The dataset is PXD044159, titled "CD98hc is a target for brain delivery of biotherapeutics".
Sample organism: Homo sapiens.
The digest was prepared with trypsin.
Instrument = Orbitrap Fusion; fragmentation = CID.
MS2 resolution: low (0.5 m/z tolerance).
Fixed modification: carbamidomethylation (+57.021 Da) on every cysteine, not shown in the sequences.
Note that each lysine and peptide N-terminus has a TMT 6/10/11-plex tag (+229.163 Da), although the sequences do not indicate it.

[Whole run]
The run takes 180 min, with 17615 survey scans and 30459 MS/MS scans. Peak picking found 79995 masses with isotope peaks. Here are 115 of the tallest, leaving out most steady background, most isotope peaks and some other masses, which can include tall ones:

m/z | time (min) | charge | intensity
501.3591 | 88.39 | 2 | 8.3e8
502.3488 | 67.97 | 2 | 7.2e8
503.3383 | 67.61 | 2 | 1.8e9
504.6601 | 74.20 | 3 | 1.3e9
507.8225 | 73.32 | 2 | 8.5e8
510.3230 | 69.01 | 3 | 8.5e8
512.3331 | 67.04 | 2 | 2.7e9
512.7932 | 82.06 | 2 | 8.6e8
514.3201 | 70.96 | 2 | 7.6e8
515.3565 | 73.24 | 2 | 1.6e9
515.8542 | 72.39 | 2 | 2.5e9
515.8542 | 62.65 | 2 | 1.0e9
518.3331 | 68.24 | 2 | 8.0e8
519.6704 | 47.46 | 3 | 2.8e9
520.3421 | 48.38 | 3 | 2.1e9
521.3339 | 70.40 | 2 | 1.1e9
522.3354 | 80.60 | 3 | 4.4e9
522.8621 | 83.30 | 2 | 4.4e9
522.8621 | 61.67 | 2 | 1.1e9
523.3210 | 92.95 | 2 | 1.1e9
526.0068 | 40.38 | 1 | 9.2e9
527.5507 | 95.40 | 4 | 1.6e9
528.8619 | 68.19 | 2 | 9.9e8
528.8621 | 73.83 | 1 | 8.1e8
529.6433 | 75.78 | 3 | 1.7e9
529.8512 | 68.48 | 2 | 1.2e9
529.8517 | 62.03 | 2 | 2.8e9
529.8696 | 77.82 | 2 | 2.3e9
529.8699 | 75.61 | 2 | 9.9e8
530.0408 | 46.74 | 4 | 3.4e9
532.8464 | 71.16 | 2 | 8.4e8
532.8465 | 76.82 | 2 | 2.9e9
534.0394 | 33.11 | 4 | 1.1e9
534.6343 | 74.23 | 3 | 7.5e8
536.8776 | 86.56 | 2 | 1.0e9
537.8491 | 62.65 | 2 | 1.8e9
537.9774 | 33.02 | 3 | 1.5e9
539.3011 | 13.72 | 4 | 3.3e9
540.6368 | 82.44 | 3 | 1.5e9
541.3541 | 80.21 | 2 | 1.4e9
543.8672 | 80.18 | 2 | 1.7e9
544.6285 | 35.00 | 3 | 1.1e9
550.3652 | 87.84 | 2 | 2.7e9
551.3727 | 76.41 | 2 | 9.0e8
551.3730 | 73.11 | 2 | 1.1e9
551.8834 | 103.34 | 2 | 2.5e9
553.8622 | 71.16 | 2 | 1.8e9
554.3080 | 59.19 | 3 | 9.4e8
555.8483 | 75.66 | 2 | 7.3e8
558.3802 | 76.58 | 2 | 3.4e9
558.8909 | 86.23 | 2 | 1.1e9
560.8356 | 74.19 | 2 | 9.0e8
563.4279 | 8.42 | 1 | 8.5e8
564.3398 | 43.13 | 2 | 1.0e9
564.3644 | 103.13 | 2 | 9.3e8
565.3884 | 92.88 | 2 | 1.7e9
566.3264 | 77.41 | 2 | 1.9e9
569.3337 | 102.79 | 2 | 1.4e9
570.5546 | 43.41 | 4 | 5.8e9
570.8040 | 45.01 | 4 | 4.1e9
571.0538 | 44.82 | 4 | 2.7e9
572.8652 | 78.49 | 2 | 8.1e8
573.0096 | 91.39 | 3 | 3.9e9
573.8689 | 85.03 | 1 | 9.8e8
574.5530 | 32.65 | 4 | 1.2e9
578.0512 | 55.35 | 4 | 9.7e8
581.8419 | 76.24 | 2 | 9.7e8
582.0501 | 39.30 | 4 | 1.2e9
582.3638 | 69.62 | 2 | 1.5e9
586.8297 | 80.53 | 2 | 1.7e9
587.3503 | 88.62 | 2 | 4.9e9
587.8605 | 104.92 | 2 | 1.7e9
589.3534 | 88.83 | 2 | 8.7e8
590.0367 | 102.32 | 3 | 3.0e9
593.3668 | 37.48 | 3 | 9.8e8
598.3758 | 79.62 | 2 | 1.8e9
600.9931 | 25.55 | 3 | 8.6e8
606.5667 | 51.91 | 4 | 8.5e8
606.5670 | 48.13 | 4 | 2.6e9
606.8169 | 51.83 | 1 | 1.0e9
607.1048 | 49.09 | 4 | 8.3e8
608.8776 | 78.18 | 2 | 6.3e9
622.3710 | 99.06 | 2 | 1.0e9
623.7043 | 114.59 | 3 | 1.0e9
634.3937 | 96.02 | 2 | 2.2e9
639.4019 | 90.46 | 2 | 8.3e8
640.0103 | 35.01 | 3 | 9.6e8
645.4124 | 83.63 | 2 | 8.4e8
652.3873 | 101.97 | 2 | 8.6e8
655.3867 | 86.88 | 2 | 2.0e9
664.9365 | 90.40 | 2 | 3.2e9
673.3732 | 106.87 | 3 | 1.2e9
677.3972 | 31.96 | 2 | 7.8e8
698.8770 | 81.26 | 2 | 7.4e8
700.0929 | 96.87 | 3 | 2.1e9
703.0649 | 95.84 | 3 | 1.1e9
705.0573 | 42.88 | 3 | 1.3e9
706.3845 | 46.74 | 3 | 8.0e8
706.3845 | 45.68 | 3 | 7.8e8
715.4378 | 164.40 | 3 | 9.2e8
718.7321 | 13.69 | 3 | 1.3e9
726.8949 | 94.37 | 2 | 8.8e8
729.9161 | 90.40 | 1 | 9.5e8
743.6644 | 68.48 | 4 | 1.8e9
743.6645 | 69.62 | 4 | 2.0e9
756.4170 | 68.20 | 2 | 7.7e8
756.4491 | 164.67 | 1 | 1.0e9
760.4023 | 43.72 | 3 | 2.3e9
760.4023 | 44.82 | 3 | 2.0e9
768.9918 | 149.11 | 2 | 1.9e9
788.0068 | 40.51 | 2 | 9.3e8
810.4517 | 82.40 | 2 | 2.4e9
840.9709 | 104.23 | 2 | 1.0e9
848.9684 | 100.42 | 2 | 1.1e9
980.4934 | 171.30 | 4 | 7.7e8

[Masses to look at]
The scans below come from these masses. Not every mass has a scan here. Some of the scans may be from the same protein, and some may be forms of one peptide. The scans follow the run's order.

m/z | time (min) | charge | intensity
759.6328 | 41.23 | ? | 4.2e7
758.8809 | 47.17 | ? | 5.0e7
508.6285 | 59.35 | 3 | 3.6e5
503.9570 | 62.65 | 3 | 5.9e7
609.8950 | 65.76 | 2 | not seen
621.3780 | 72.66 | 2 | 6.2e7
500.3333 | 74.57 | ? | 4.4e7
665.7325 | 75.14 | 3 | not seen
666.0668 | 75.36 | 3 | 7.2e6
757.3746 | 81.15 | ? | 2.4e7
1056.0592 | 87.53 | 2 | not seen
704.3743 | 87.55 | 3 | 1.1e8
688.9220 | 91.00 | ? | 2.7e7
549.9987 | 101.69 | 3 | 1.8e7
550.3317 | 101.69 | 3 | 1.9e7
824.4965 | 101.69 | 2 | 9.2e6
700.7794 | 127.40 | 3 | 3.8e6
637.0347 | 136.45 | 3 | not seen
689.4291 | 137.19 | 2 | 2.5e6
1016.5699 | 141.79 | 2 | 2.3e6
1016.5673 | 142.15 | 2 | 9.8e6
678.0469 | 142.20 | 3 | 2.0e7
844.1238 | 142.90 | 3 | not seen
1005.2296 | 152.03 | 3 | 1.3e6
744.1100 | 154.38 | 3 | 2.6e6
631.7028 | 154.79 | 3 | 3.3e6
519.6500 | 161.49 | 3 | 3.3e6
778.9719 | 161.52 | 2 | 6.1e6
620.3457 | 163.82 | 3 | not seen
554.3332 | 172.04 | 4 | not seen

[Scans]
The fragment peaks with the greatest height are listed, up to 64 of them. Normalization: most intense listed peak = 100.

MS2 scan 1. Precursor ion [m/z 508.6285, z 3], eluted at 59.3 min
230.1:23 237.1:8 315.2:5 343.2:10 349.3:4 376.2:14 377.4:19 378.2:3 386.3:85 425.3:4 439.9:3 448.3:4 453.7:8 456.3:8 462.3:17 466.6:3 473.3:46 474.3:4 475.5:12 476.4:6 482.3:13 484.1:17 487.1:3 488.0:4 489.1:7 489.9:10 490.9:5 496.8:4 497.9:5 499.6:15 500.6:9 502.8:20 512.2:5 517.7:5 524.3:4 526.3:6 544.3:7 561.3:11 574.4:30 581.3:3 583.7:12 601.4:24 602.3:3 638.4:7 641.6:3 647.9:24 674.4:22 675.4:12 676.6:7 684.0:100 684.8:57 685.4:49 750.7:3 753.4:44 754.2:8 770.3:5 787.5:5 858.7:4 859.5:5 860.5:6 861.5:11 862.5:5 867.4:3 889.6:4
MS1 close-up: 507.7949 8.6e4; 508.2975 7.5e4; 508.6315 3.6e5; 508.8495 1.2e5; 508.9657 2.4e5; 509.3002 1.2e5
Peptide candidates:
1. FFGGDR(me)GAPK | 90%
Protein: Myelin basic protein (MBP, P02686)
Identified fragments: {"386.3": "y5²⁺", "473.3": "y2", "753.4": "b5", "574.4": "y9²⁺", "601.4": "y4", "502.8": "parent-H2O³⁺", "462.3": "b6²⁺", "376.2": "y1", "237.1": "y2²⁺", "456.3": "y2-NH3", "754.2": "b5 isotope", "544.3": "y3", "638.4": "b4", "474.3": "y2 isotope", "349.3": "a1", "524.3": "b2", "581.3": "b3", "602.3": "y4 isotope"}

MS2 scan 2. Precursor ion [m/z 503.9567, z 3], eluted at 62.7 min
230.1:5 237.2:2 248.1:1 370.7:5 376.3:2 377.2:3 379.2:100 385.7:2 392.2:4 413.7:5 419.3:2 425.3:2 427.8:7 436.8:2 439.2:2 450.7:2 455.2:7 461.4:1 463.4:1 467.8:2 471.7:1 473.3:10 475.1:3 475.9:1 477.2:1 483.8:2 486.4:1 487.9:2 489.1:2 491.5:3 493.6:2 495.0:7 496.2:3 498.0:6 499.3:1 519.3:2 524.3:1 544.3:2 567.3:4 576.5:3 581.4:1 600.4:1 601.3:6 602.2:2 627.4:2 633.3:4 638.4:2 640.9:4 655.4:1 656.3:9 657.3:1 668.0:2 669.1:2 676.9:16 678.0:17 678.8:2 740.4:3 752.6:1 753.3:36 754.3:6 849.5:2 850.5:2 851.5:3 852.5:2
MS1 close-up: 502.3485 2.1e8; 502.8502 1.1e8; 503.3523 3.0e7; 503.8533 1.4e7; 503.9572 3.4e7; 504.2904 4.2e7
Against scan 1, this peptide measures about 14.02 Da lighter. Recurring here: that scan's b5, y1, y2 and y4. Shifted by that mass, divided by the ion's charge: scan 1's y5²⁺ to 379.2, y9²⁺ to 567.3.
Peptide candidates:
1. FFGGDRGAPK | 99%
Protein: Myelin basic protein (MBP, P02686)
Identified fragments: {"379.2": "y5²⁺", "753.3": "b5", "473.3": "y2", "601.3": "y4", "754.3": "b5 isotope", "567.3": "y9²⁺", "496.2": "a2", "376.3": "y1", "519.3": "b8²⁺", "483.8": "b7²⁺", "602.2": "y4 isotope"}

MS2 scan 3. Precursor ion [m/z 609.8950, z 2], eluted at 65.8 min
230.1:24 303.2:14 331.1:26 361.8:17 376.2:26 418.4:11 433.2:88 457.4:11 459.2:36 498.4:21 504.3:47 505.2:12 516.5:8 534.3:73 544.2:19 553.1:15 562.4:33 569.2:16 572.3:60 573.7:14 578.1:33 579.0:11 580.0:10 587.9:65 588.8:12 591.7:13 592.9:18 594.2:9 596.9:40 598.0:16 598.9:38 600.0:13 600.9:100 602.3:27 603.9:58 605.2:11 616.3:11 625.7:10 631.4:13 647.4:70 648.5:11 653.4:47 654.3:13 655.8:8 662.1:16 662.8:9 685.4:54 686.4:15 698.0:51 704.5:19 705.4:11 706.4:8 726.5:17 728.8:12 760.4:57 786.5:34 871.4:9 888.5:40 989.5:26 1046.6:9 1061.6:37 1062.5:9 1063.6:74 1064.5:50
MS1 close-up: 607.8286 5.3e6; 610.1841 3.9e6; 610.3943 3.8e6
Peptide candidates:
1. TQILTGK | 99%
Protein: Integral membrane protein 2A (ITM2A, O43736)
Identified fragments: {"600.9": "parent-H2O²⁺", "433.2": "y2", "534.3": "y3", "647.4": "y4", "572.3": "b3", "760.4": "y5", "685.4": "b4", "888.5": "y6", "459.2": "b2", "786.5": "b5", "376.2": "y1", "331.1": "b1", "544.2": "a3", "686.4": "b4 isotope", "303.2": "a1", "648.5": "y4 isotope"}

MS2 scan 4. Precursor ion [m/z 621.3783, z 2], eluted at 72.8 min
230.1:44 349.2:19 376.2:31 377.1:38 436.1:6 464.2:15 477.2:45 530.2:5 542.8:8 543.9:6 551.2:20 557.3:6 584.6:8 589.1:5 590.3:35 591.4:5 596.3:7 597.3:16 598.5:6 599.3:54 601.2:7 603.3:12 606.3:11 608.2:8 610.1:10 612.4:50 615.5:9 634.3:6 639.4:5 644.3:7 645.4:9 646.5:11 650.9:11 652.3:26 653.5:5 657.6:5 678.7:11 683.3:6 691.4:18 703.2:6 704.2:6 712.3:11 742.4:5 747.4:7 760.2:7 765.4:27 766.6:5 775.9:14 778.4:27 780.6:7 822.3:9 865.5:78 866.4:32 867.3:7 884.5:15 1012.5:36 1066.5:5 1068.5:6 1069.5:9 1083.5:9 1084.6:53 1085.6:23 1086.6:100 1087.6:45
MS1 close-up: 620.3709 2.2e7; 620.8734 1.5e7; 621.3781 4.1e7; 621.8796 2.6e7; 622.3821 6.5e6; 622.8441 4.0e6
Peptide candidates:
1. FSSTLTK | 99%
Protein: C2 domain-containing protein 2 (C2CD2, Q9Y426)
Identified fragments: {"865.5": "y6", "612.4": "parent-H2O²⁺", "477.2": "y2", "377.1": "b1", "590.3": "y3", "376.2": "y1", "778.4": "y5", "765.4": "b5", "652.3": "b4", "551.2": "b3", "349.2": "a1", "691.4": "y4", "464.2": "b2", "747.4": "b5-H2O", "634.3": "b4-H2O", "436.1": "a2", "653.5": "b4 isotope", "591.4": "y3 isotope"}

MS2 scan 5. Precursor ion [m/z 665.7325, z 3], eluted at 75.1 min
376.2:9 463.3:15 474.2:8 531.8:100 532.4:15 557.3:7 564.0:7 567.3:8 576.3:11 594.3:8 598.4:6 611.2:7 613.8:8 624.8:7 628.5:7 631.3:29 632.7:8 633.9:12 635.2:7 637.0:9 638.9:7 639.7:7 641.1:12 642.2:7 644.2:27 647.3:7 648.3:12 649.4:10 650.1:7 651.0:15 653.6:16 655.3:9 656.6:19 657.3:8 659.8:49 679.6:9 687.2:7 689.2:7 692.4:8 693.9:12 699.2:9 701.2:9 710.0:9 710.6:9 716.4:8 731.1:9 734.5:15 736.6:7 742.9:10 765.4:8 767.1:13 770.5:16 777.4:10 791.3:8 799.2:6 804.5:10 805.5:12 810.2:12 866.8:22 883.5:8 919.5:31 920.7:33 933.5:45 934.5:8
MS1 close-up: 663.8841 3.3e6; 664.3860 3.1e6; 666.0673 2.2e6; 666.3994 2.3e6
Peptide candidates:
1. GFKGVDAQGTLSK | 99%
Protein: Myelin basic protein (MBP, P02686)
Identified fragments: {"531.8": "b6²⁺", "933.5": "y7", "919.5": "a5", "631.3": "b8²⁺", "734.5": "y5", "463.3": "y2", "767.1": "b11²⁺", "576.3": "y3", "376.2": "y1", "710.6": "b10²⁺", "567.3": "b7²⁺", "791.3": "b3", "716.4": "y5-H2O", "934.5": "y7 isotope"}

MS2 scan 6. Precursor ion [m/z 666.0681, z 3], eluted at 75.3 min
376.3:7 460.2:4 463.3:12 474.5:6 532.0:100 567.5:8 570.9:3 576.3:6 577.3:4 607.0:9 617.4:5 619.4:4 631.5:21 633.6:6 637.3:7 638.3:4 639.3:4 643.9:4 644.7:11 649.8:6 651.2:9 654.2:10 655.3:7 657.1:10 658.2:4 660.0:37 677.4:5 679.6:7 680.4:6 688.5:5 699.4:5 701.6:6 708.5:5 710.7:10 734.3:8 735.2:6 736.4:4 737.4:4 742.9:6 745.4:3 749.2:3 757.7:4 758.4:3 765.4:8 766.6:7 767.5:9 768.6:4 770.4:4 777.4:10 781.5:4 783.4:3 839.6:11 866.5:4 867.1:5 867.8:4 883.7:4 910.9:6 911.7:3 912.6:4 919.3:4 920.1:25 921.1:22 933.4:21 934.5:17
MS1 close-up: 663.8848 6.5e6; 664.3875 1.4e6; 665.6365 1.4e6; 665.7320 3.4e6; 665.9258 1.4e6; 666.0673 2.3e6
Peptide candidates:
1. GFKGVDAQGTLSK via the M+1 peak | 99%
Protein: Myelin basic protein (MBP, P02686)
Identified fragments: {"532.0": "b6²⁺", "933.4": "y7", "631.5": "b8²⁺", "463.3": "y2", "710.7": "b10²⁺", "734.3": "y5", "376.3": "y1", "576.3": "y3", "677.4": "y4"}

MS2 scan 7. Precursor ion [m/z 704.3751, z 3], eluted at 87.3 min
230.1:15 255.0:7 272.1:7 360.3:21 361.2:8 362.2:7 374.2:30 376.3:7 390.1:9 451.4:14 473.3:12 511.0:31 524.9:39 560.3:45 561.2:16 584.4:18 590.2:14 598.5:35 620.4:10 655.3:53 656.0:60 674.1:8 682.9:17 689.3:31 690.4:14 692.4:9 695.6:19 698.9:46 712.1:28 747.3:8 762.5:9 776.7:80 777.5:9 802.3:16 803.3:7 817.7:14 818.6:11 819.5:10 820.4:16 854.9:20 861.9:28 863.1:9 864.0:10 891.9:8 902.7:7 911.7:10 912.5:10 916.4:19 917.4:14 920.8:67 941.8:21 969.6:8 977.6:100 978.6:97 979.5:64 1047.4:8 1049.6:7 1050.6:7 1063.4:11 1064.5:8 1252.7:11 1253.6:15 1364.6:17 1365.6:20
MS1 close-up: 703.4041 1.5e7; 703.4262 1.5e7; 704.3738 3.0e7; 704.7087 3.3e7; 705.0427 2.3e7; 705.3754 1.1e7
Peptide candidates:
1. CKPGFFNLESSNPR | 99%
Protein: Laminin subunit gamma-1 (LAMC1, P11047)
Identified fragments: {"776.7": "b9²⁺", "920.8": "b12²⁺", "655.3": "b7²⁺", "560.3": "y5", "524.9": "b5²⁺", "598.5": "b6²⁺", "689.3": "y6", "374.2": "b2²⁺", "712.1": "b8²⁺", "861.9": "y13²⁺", "916.4": "y8", "1364.6": "y12", "682.9": "y12²⁺", "561.2": "y5 isotope", "802.3": "y7", "820.4": "b10²⁺", "451.4": "b4²⁺", "690.4": "y6 isotope", "917.4": "y8 isotope", "473.3": "y4", "1063.4": "y9", "911.7": "b12-H2O²⁺", "390.1": "b1", "1064.5": "y9 isotope", "747.3": "b2", "272.1": "y2", "803.3": "y7 isotope", "255.0": "y2-NH3"}

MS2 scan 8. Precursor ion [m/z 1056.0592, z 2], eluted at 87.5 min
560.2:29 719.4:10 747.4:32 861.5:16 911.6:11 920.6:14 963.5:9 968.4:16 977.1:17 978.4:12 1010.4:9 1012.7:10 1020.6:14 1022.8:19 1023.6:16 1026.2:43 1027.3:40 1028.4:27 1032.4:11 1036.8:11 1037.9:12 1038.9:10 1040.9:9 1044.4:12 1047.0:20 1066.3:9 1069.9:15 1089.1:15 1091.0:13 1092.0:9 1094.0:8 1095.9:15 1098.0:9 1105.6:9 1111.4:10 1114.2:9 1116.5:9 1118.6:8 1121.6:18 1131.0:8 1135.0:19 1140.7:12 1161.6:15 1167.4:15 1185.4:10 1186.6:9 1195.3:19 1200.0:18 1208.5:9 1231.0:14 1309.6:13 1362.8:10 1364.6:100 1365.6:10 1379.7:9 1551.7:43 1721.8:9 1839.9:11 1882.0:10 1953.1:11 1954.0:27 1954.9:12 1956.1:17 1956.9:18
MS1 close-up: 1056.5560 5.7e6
The same neutral mass as scan 7, at another charge and at about the same time. Recurring here: scan 7's b2, b12²⁺, y5, y12 and y13²⁺.
Peptide candidates:
1. CKPGFFNLESSNPR | 90%
Protein: Laminin subunit gamma-1 (LAMC1, P11047)
Identified fragments: {"1364.6": "y12", "1551.7": "b9", "747.4": "b2", "560.2": "y5", "1047.0": "parent-H2O²⁺", "861.5": "y13²⁺", "920.6": "b12²⁺", "1309.6": "b7", "1839.9": "b12", "1365.6": "y12 isotope", "719.4": "a2", "1721.8": "y13"}

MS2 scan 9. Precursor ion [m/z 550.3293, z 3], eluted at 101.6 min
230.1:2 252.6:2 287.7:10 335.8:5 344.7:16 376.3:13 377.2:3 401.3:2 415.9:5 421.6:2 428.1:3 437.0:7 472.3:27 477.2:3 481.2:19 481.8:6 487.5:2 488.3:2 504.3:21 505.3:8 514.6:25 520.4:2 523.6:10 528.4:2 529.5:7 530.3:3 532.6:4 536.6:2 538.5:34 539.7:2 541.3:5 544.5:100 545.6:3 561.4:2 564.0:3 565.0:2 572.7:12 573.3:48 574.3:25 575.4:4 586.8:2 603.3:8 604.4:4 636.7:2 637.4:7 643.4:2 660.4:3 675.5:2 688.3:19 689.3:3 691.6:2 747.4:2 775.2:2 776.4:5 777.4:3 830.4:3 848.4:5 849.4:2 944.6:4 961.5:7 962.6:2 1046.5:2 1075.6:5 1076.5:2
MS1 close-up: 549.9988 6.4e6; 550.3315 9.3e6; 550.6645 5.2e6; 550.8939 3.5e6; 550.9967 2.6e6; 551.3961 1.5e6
Peptide candidates:
1. VTVMSTINPTK | 90%
Protein: Serine/threonine-protein kinase PRP4 homolog (PRP4K, Q13523)
Identified fragments: {"544.5": "parent-H2O³⁺", "538.5": "b8²⁺", "472.3": "b7-H2O²⁺", "574.3": "y3", "481.2": "b7²⁺", "688.3": "y4", "344.7": "y4²⁺", "376.3": "y1", "287.7": "y3²⁺", "961.5": "b7", "637.4": "b10²⁺", "1075.6": "b8", "848.4": "b6", "575.4": "y3 isotope", "660.4": "b4", "689.3": "y4 isotope", "830.4": "b6-H2O", "377.2": "y1 isotope", "962.6": "b7 isotope", "849.4": "b6 isotope", "747.4": "b5", "1076.5": "b8 isotope"}

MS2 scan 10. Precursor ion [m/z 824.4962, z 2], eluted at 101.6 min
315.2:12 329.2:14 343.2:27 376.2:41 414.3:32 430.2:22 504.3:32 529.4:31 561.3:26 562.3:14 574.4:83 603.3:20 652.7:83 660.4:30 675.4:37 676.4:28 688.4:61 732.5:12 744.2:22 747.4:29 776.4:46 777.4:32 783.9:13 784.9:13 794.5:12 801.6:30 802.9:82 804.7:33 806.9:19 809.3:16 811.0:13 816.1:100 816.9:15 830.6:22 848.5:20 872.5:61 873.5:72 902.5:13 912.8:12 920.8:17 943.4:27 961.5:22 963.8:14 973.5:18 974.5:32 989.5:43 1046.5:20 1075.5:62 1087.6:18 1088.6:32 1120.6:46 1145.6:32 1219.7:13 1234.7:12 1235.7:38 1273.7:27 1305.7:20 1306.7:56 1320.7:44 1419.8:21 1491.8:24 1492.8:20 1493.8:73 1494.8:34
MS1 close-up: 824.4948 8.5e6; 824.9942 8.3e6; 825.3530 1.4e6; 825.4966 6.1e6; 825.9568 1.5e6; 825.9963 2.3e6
Peptide candidates:
1. IAFNTPTAVQK | 99%
Protein: Integral membrane protein 2A (ITM2A, O43736)
Identified fragments: {"873.5": "b6", "872.5": "y6", "776.4": "b5", "376.2": "y1", "675.4": "b4", "414.3": "b2", "504.3": "y2", "974.5": "b7", "343.2": "b1", "561.3": "b3", "603.3": "y3", "1305.7": "y10", "1087.6": "y8", "973.5": "y7", "1234.7": "y9", "315.2": "a1"}

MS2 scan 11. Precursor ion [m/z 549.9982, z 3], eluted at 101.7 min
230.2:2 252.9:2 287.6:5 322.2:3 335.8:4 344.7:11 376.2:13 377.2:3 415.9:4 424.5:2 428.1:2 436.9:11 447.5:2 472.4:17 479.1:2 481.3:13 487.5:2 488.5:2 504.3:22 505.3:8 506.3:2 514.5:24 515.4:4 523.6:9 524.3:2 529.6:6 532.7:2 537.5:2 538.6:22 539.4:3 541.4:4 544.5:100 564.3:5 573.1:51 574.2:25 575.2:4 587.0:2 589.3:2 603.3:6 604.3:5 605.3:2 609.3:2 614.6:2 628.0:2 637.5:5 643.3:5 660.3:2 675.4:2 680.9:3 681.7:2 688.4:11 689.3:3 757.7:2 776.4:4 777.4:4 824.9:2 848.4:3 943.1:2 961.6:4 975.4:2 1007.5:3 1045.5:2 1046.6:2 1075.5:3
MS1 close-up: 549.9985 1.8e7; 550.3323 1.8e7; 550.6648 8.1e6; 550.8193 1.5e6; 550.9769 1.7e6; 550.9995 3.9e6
The same neutral mass as scan 10, in a different charge state and at about the same time. Recurring here: scan 10's b5, y1, y2 and y3.
Peptide candidates:
1. IAFNTPTAVQK | 90%
Protein: Integral membrane protein 2A (ITM2A, O43736)
Identified fragments: {"544.5": "y8²⁺", "573.1": "b9²⁺", "514.5": "b8-H2O²⁺", "504.3": "y2", "376.2": "y1", "436.9": "y6²⁺", "523.6": "b8²⁺", "505.3": "y2 isotope", "603.3": "y3", "776.4": "b5", "377.2": "y1 isotope"}

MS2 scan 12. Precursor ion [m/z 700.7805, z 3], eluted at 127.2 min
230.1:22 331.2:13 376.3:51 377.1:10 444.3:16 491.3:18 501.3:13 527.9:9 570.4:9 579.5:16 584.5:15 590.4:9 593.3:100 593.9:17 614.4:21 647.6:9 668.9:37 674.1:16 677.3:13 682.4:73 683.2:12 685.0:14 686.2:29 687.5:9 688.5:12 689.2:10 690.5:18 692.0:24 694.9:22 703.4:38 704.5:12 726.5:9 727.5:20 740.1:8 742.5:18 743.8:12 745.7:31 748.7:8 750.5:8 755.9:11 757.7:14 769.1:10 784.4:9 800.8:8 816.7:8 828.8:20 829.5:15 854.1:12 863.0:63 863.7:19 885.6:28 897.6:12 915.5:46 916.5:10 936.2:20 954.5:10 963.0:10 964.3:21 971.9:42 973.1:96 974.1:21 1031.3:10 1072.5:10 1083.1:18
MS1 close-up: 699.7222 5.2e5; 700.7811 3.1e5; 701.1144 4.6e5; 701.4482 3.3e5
Peptide candidates:
1. TIGILTKPDLVDK | 99%
Protein: Interferon-induced GTP-binding protein Mx1 (MX1, P20591)
Identified fragments: {"593.3": "b7²⁺", "863.0": "b12²⁺", "376.3": "y1", "915.5": "y6", "703.4": "y4", "885.6": "y12²⁺", "694.9": "parent-H2O³⁺", "614.4": "b4", "727.5": "b5", "491.3": "y2", "690.5": "b9-H2O²⁺", "444.3": "b2", "584.5": "b7-H2O²⁺", "829.5": "y11²⁺", "501.3": "b3", "331.2": "b1", "854.1": "b12-H2O²⁺", "704.5": "y4 isotope", "377.1": "y1 isotope", "916.5": "y6 isotope", "590.4": "y3", "687.5": "y8²⁺", "800.8": "y10²⁺"}

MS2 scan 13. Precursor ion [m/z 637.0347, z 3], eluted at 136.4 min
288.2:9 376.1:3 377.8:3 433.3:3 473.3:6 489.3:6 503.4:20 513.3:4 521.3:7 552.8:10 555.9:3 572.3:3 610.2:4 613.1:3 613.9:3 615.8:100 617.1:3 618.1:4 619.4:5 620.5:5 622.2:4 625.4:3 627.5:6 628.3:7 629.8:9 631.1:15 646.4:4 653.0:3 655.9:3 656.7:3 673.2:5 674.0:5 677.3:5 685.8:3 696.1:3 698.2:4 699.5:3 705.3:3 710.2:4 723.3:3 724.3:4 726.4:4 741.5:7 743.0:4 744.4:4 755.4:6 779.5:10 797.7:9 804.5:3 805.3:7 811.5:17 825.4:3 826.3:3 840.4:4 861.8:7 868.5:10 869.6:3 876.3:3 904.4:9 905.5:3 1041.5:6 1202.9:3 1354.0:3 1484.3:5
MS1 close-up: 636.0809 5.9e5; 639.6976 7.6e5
Peptide candidates:
1. GILNQLHVQLM(ox)ELR | 99%
Protein: Extracellular sulfatase Sulf-1 (SULF1, Q8IWU6)
Identified fragments: {"503.4": "b7²⁺", "811.5": "b12²⁺", "631.1": "parent-H2O³⁺", "868.5": "b6", "552.8": "b8²⁺", "288.2": "y2", "904.4": "y7", "521.3": "y8²⁺", "805.3": "y6", "1041.5": "y8", "677.3": "y5", "513.3": "b3", "869.6": "b6 isotope", "905.5": "y7 isotope"}

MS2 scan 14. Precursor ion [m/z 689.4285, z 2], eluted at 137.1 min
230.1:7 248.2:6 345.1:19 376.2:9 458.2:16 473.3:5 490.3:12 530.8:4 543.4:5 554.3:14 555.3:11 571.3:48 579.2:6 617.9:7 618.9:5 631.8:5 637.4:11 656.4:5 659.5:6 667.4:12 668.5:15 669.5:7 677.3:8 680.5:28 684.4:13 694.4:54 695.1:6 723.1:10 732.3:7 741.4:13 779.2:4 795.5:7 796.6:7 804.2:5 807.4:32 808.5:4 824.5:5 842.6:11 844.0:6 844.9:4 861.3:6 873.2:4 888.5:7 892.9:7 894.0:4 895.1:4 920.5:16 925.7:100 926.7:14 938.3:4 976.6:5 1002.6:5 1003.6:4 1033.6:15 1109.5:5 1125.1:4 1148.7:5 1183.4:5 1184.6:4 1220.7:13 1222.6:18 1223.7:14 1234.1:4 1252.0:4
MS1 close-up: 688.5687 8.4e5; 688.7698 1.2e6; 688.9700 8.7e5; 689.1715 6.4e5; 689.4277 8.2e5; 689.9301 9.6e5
Peptide candidates:
1. DLLLGFNK | 99%
Protein: Integral membrane protein 2A (ITM2A, O43736)
Identified fragments: {"694.4": "y4", "571.3": "b3", "807.4": "y5", "680.5": "parent-H2O²⁺", "345.1": "b1", "920.5": "y6", "458.2": "b2", "1033.6": "y7", "554.3": "b3-NH3", "741.4": "b5", "684.4": "b4", "667.4": "b4-NH3", "490.3": "y2", "637.4": "y3", "376.2": "y1", "677.3": "y4-NH3", "888.5": "b6", "1002.6": "b7", "473.3": "y2-NH3", "656.4": "a4", "543.4": "a3", "1003.6": "b7 isotope", "808.5": "y5 isotope"}

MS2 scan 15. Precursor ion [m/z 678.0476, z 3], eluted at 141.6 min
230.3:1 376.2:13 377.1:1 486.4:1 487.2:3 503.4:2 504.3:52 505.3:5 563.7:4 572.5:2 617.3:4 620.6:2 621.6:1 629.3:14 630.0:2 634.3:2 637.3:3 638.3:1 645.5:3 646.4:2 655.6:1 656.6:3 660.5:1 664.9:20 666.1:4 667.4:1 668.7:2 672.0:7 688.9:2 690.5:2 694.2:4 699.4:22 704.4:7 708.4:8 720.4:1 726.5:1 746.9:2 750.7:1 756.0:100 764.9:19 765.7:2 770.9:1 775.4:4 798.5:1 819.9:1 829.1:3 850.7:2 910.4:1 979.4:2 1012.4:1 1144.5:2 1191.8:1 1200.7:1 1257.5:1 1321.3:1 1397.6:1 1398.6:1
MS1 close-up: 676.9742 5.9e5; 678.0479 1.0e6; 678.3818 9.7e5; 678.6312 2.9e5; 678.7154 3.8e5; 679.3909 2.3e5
Peptide candidates:
1. AYFNGQSFIASIQK | 99%
Protein: Laminin subunit alpha-4 (LAMA4, Q16363)
Identified fragments: {"756.0": "b12-H2O²⁺", "504.3": "y2", "699.4": "b11-H2O²⁺", "664.9": "b10²⁺", "764.9": "b12²⁺", "629.3": "b9²⁺", "376.2": "y1", "672.0": "parent-H2O³⁺", "704.4": "y4", "505.3": "y2 isotope", "775.4": "y5", "563.7": "b8-H2O²⁺", "617.3": "y3", "645.5": "y10-H2O²⁺", "829.1": "b13²⁺", "487.2": "y2-NH3", "1144.5": "b8", "377.1": "y1 isotope"}

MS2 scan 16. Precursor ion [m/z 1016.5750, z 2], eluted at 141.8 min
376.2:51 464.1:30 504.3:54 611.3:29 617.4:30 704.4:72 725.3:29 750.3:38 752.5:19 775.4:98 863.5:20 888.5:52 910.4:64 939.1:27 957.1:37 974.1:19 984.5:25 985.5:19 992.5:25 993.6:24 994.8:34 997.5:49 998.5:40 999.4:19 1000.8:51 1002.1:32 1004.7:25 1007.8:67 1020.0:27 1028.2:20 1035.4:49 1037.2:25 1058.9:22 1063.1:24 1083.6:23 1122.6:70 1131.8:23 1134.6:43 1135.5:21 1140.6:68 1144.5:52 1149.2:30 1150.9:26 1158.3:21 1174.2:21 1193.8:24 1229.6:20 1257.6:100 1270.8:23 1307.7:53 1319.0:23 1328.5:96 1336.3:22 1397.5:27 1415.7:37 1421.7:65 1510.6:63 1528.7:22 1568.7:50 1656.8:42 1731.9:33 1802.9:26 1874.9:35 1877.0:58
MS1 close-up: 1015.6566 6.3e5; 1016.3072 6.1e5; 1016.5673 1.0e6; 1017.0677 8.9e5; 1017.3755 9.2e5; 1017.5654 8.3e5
The same neutral mass as scan 15, at another charge and at about the same time. Recurring here: scan 15's b8, y1, y2, y3, y4 and y5.
Peptide candidates:
1. AYFNGQSFIASIQK | 90%
Protein: Laminin subunit alpha-4 (LAMA4, Q16363)
Identified fragments: {"1257.6": "b9", "775.4": "y5", "1328.5": "b10", "704.4": "y4", "1122.6": "y8", "1007.8": "parent-H2O²⁺", "1421.7": "y11", "910.4": "b6", "504.3": "y2", "1307.7": "y10", "1144.5": "b8", "888.5": "y6", "376.2": "y1", "1568.7": "y12", "997.5": "b7", "1035.4": "y7", "1656.8": "b13", "998.5": "b7 isotope", "1415.7": "b11", "1731.9": "y13", "464.1": "b2", "617.4": "y3", "725.3": "b4", "611.3": "b3", "1528.7": "b12", "1229.6": "a9"}

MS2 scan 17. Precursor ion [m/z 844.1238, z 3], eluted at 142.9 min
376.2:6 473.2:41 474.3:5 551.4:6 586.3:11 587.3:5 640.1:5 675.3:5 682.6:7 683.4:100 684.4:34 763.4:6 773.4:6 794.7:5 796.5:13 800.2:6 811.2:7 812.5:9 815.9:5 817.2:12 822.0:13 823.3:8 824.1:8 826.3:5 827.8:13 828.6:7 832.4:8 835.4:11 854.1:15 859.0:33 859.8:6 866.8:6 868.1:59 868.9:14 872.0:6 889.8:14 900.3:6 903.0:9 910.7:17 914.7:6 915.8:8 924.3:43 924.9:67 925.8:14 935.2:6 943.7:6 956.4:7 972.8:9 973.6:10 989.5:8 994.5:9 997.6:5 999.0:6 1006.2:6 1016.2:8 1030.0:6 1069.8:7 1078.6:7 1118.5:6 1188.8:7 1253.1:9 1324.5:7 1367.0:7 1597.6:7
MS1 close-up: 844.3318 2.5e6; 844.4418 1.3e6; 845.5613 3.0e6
Peptide candidates:
1. IQDWQSMYQSTHIPIPK | 99%
Protein: WASH complex subunit 5 (WASHC5, Q12768)
Identified fragments: {"683.4": "y4", "924.9": "b13²⁺", "868.1": "b12²⁺", "473.2": "y2", "684.4": "y4 isotope", "859.0": "b12-H2O²⁺", "796.5": "y5", "586.3": "b3 or y3", "972.8": "b14²⁺ or y14²⁺", "1597.6": "b11", "1118.5": "b7", "763.4": "y11-H2O²⁺", "376.2": "y1", "900.3": "b5", "474.3": "y2 isotope", "815.9": "y12²⁺"}

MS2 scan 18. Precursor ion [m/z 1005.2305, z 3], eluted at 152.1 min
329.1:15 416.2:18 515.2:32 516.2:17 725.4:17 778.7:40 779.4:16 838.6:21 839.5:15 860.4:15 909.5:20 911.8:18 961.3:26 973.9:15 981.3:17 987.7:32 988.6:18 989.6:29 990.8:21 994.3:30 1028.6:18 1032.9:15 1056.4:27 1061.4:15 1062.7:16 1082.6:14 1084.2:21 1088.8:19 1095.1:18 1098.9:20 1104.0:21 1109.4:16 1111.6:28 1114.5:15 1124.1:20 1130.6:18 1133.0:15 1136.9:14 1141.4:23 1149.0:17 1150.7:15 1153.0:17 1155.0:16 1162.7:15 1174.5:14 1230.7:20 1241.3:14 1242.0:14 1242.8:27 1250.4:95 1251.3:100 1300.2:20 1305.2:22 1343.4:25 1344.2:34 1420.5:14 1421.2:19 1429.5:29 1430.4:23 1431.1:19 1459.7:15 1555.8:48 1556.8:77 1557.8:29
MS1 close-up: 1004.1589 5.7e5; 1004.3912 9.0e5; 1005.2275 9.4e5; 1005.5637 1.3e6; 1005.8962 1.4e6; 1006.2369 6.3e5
Peptide candidates:
1. VSVPLIAQGNSYPSETTVKYVFR | 99%
Protein: Laminin subunit gamma-1 (LAMC1, P11047)
Identified fragments: {"1250.4": "y20²⁺", "1555.8": "y11 or b13", "778.7": "y11²⁺ or b13²⁺", "987.7": "b17²⁺", "515.2": "b3", "1242.8": "y8", "1343.4": "y22²⁺", "838.6": "b6", "1300.2": "y21²⁺", "909.5": "b7", "1088.8": "y17²⁺", "416.2": "b2", "725.4": "b5", "329.1": "b1", "860.4": "y12²⁺", "839.5": "b6 isotope", "1420.5": "b22²⁺"}

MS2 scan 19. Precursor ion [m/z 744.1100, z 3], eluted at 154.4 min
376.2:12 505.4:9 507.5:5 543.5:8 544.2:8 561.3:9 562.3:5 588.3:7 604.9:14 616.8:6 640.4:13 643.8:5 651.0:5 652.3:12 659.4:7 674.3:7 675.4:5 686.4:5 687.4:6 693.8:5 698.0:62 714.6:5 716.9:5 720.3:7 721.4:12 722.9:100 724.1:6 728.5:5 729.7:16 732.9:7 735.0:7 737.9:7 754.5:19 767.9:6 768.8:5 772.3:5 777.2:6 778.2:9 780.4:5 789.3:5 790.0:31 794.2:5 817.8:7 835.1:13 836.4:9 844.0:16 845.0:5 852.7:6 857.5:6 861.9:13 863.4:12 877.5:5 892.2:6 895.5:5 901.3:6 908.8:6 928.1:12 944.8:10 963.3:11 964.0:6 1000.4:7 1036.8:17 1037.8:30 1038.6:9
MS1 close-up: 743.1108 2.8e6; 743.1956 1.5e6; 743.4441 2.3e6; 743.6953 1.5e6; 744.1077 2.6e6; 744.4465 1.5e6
Peptide candidates:
1. RPVVLFGPIADIAM(ox)EK | 99%
Protein: Tight junction protein 2 (TJP2, Q9UDY2)
Identified fragments: {"698.0": "b11²⁺", "790.0": "b13²⁺", "754.5": "b12²⁺", "604.9": "b9²⁺", "640.4": "b10²⁺", "652.3": "y3", "376.2": "y1", "863.4": "b14²⁺", "928.1": "b15²⁺", "505.4": "y2", "616.8": "y9²⁺"}

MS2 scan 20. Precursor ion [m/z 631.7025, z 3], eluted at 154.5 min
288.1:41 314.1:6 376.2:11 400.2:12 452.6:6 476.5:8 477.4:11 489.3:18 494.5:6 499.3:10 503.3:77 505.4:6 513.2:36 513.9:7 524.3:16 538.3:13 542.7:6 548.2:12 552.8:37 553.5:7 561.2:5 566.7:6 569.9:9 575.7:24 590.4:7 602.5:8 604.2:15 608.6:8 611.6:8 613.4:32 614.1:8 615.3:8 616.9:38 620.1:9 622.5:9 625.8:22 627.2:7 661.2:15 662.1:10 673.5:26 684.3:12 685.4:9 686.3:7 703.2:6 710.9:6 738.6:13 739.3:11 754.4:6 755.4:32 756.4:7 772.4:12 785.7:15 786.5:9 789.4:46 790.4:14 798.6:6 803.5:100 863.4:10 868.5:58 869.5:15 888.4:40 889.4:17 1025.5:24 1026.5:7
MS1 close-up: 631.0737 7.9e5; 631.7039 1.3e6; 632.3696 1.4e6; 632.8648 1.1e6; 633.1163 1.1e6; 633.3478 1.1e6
Compared with scan 13, this peptide measures about 16.00 Da lighter. Shared peaks include that scan's b6, b7²⁺, b8²⁺ and y2. Moved by the same mass, divided by the ion's charge: scan 13's b12²⁺ to 803.5, y5 to 661.2, y6 to 789.4, y7 to 888.4, y8 to 1025.5.
Peptide candidates:
1. GILNQLHVQLMELR | 99%
Protein: Extracellular sulfatase Sulf-1 (SULF1, Q8IWU6)
Identified fragments: {"803.5": "b12²⁺", "503.3": "b7²⁺", "868.5": "b6", "789.4": "y6", "288.1": "y2", "888.4": "y7", "616.9": "b9²⁺", "552.8": "b8²⁺", "513.2": "y8²⁺ or b3", "755.4": "b5", "673.5": "b10²⁺", "1025.5": "y8", "889.4": "y7 isotope", "661.2": "y5", "869.5": "b6 isotope", "790.4": "y6 isotope", "548.2": "y4", "400.2": "b2", "772.4": "y6-NH3", "569.9": "y9²⁺", "627.2": "b4", "1026.5": "y8 isotope", "756.4": "b5 isotope"}

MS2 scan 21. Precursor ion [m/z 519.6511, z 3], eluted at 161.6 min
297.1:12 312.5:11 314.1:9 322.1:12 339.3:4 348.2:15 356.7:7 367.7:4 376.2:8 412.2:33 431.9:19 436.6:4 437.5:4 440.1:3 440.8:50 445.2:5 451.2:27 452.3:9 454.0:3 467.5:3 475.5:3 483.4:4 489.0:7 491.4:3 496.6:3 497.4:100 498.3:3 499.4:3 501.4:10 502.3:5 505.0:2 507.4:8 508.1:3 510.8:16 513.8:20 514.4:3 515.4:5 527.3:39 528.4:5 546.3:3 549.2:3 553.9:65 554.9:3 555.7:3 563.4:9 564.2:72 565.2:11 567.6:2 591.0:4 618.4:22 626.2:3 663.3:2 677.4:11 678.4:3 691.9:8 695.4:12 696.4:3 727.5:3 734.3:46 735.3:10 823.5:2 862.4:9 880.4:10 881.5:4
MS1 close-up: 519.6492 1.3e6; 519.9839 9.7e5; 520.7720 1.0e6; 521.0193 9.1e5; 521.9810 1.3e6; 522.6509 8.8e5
Peptide candidates:
1. IALPAQGLIEFR | 99%
Protein: Transcriptional activator protein Pur-alpha (PURA, Q00577) (or a close relative)
Identified fragments: {"497.4": "b8²⁺", "564.2": "y4", "553.9": "b9²⁺", "440.8": "b7²⁺", "734.3": "y6", "527.3": "b3", "412.2": "b6²⁺", "451.2": "y3", "618.4": "b10²⁺", "513.8": "parent-H2O³⁺", "431.9": "y7²⁺ or b7-H2O²⁺", "348.2": "b5²⁺", "695.4": "b5", "322.1": "y2", "565.2": "y4 isotope", "677.4": "y5 or b5-H2O", "880.4": "b7", "735.3": "y6 isotope", "563.4": "y10-H2O²⁺", "452.3": "y3 isotope", "862.4": "y7", "528.4": "b3 isotope", "881.5": "b7 isotope", "367.7": "y6²⁺", "696.4": "b5 isotope", "823.5": "b6"}

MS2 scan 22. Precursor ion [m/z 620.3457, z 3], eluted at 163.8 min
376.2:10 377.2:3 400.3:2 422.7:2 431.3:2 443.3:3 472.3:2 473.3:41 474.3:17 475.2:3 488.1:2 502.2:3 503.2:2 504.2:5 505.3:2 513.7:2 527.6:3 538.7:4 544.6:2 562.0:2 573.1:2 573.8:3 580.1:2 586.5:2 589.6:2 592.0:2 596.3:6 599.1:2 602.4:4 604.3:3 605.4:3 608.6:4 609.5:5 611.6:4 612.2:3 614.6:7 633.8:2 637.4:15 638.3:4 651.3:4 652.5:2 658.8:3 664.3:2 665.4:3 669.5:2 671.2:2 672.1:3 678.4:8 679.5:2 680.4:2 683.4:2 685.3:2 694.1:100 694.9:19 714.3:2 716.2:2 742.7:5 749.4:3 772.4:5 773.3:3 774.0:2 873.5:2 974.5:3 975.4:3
Peptide candidates:
1. ELQNFLSM(ox)FQK | 85%
2. another sequence or form | 15%
Protein: WASH complex subunit 5 (WASHC5, Q12768)
Identified fragments: {"694.1": "y9²⁺", "376.2": "y1", "504.2": "y2", "651.3": "y3", "377.2": "y1 isotope", "974.5": "b6", "714.3": "b4", "472.3": "b2", "652.5": "y3 isotope", "505.3": "y2 isotope"}

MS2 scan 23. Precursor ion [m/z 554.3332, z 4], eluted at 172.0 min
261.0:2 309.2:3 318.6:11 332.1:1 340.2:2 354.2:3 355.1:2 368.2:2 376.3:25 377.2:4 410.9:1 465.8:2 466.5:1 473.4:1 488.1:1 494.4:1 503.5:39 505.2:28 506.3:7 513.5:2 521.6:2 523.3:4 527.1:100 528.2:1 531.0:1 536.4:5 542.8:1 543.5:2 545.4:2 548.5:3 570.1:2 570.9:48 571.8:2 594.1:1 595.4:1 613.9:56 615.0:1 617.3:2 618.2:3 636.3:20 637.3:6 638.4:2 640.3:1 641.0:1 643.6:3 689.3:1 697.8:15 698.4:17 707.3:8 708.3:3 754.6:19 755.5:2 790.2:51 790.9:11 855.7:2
Compared with scan 19, the neutral mass is about 16.00 Da lighter. The peaks in common include that scan's b11²⁺, b12²⁺, b13²⁺, y1 and y2. Moved by the same mass, divided by the ion's charge: that scan's b14²⁺ to 855.7, y3 to 636.3.
Peptide candidates:
1. RPVVLFGPIADIAMEK | 99%
Protein: Tight junction protein 2 (TJP2, Q9UDY2)
Identified fragments: {"790.2": "b13²⁺", "505.2": "y2", "376.3": "y1", "636.3": "y3", "754.6": "b12²⁺", "698.4": "b11²⁺", "318.6": "y3²⁺", "707.3": "y4", "506.3": "y2 isotope", "377.2": "y1 isotope", "708.3": "y4 isotope", "354.2": "y4²⁺", "548.5": "b8²⁺", "618.2": "y3-H2O", "855.7": "b14²⁺"}

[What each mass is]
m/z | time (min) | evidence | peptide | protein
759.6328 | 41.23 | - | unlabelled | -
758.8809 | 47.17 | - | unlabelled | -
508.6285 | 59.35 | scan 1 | FFGGDR(me)GAPK | MBP
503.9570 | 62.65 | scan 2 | FFGGDRGAPK | MBP
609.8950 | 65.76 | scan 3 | TQILTGK | ITM2A
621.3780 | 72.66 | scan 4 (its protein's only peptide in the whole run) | FSSTLTK | C2CD2 (rests on one peptide)
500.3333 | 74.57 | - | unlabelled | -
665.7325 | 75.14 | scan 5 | GFKGVDAQGTLSK | MBP
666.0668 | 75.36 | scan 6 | GFKGVDAQGTLSK via the M+1 peak | MBP
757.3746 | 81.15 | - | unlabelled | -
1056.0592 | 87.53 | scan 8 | CKPGFFNLESSNPR | LAMC1
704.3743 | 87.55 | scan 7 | CKPGFFNLESSNPR | LAMC1
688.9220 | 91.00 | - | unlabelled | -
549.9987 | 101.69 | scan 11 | IAFNTPTAVQK | ITM2A
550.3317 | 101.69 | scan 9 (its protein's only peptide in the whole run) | VTVMSTINPTK | PRP4K (rests on one peptide)
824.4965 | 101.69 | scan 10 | IAFNTPTAVQK | ITM2A
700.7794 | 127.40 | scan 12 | TIGILTKPDLVDK | MX1
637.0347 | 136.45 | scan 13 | GILNQLHVQLM(ox)ELR | SULF1
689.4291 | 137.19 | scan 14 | DLLLGFNK | ITM2A
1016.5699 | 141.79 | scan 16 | AYFNGQSFIASIQK | LAMA4
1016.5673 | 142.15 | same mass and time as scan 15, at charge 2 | AYFNGQSFIASIQK | LAMA4
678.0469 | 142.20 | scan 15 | AYFNGQSFIASIQK | LAMA4
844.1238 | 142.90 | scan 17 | IQDWQSMYQSTHIPIPK | WASHC5
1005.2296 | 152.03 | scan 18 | VSVPLIAQGNSYPSETTVKYVFR | LAMC1
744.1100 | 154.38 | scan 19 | RPVVLFGPIADIAM(ox)EK | TJP2
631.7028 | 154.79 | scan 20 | GILNQLHVQLMELR | SULF1
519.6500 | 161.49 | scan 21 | IALPAQGLIEFR | PURA (or a close relative)
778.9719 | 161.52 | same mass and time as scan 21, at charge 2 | IALPAQGLIEFR | PURA (or a close relative)
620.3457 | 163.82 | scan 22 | ELQNFLSM(ox)FQK | WASHC5
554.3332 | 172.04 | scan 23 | RPVVLFGPIADIAMEK | TJP2

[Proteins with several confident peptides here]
- Scans 1, 2, 5 and 6: 2 peptides of Myelin basic protein (MBP, P02686). These scans cover residues 178-187 and 274-286 of its 304 residues.
- Scans 3, 10, 11 and 14: 3 peptides of Integral membrane protein 2A (ITM2A, O43736). These scans cover residues 4-14, 31-37 and 231-238 of its 263 residues.
- Scans 7, 8 and 18: 2 peptides of Laminin subunit gamma-1 (LAMC1, P11047). These scans cover residues 477-490 and 604-626 of its 1609 residues.
- Scans 17 and 22: 2 peptides of WASH complex subunit 5 (WASHC5, Q12768). These scans cover residues 794-810 and 887-897 of its 1159 residues.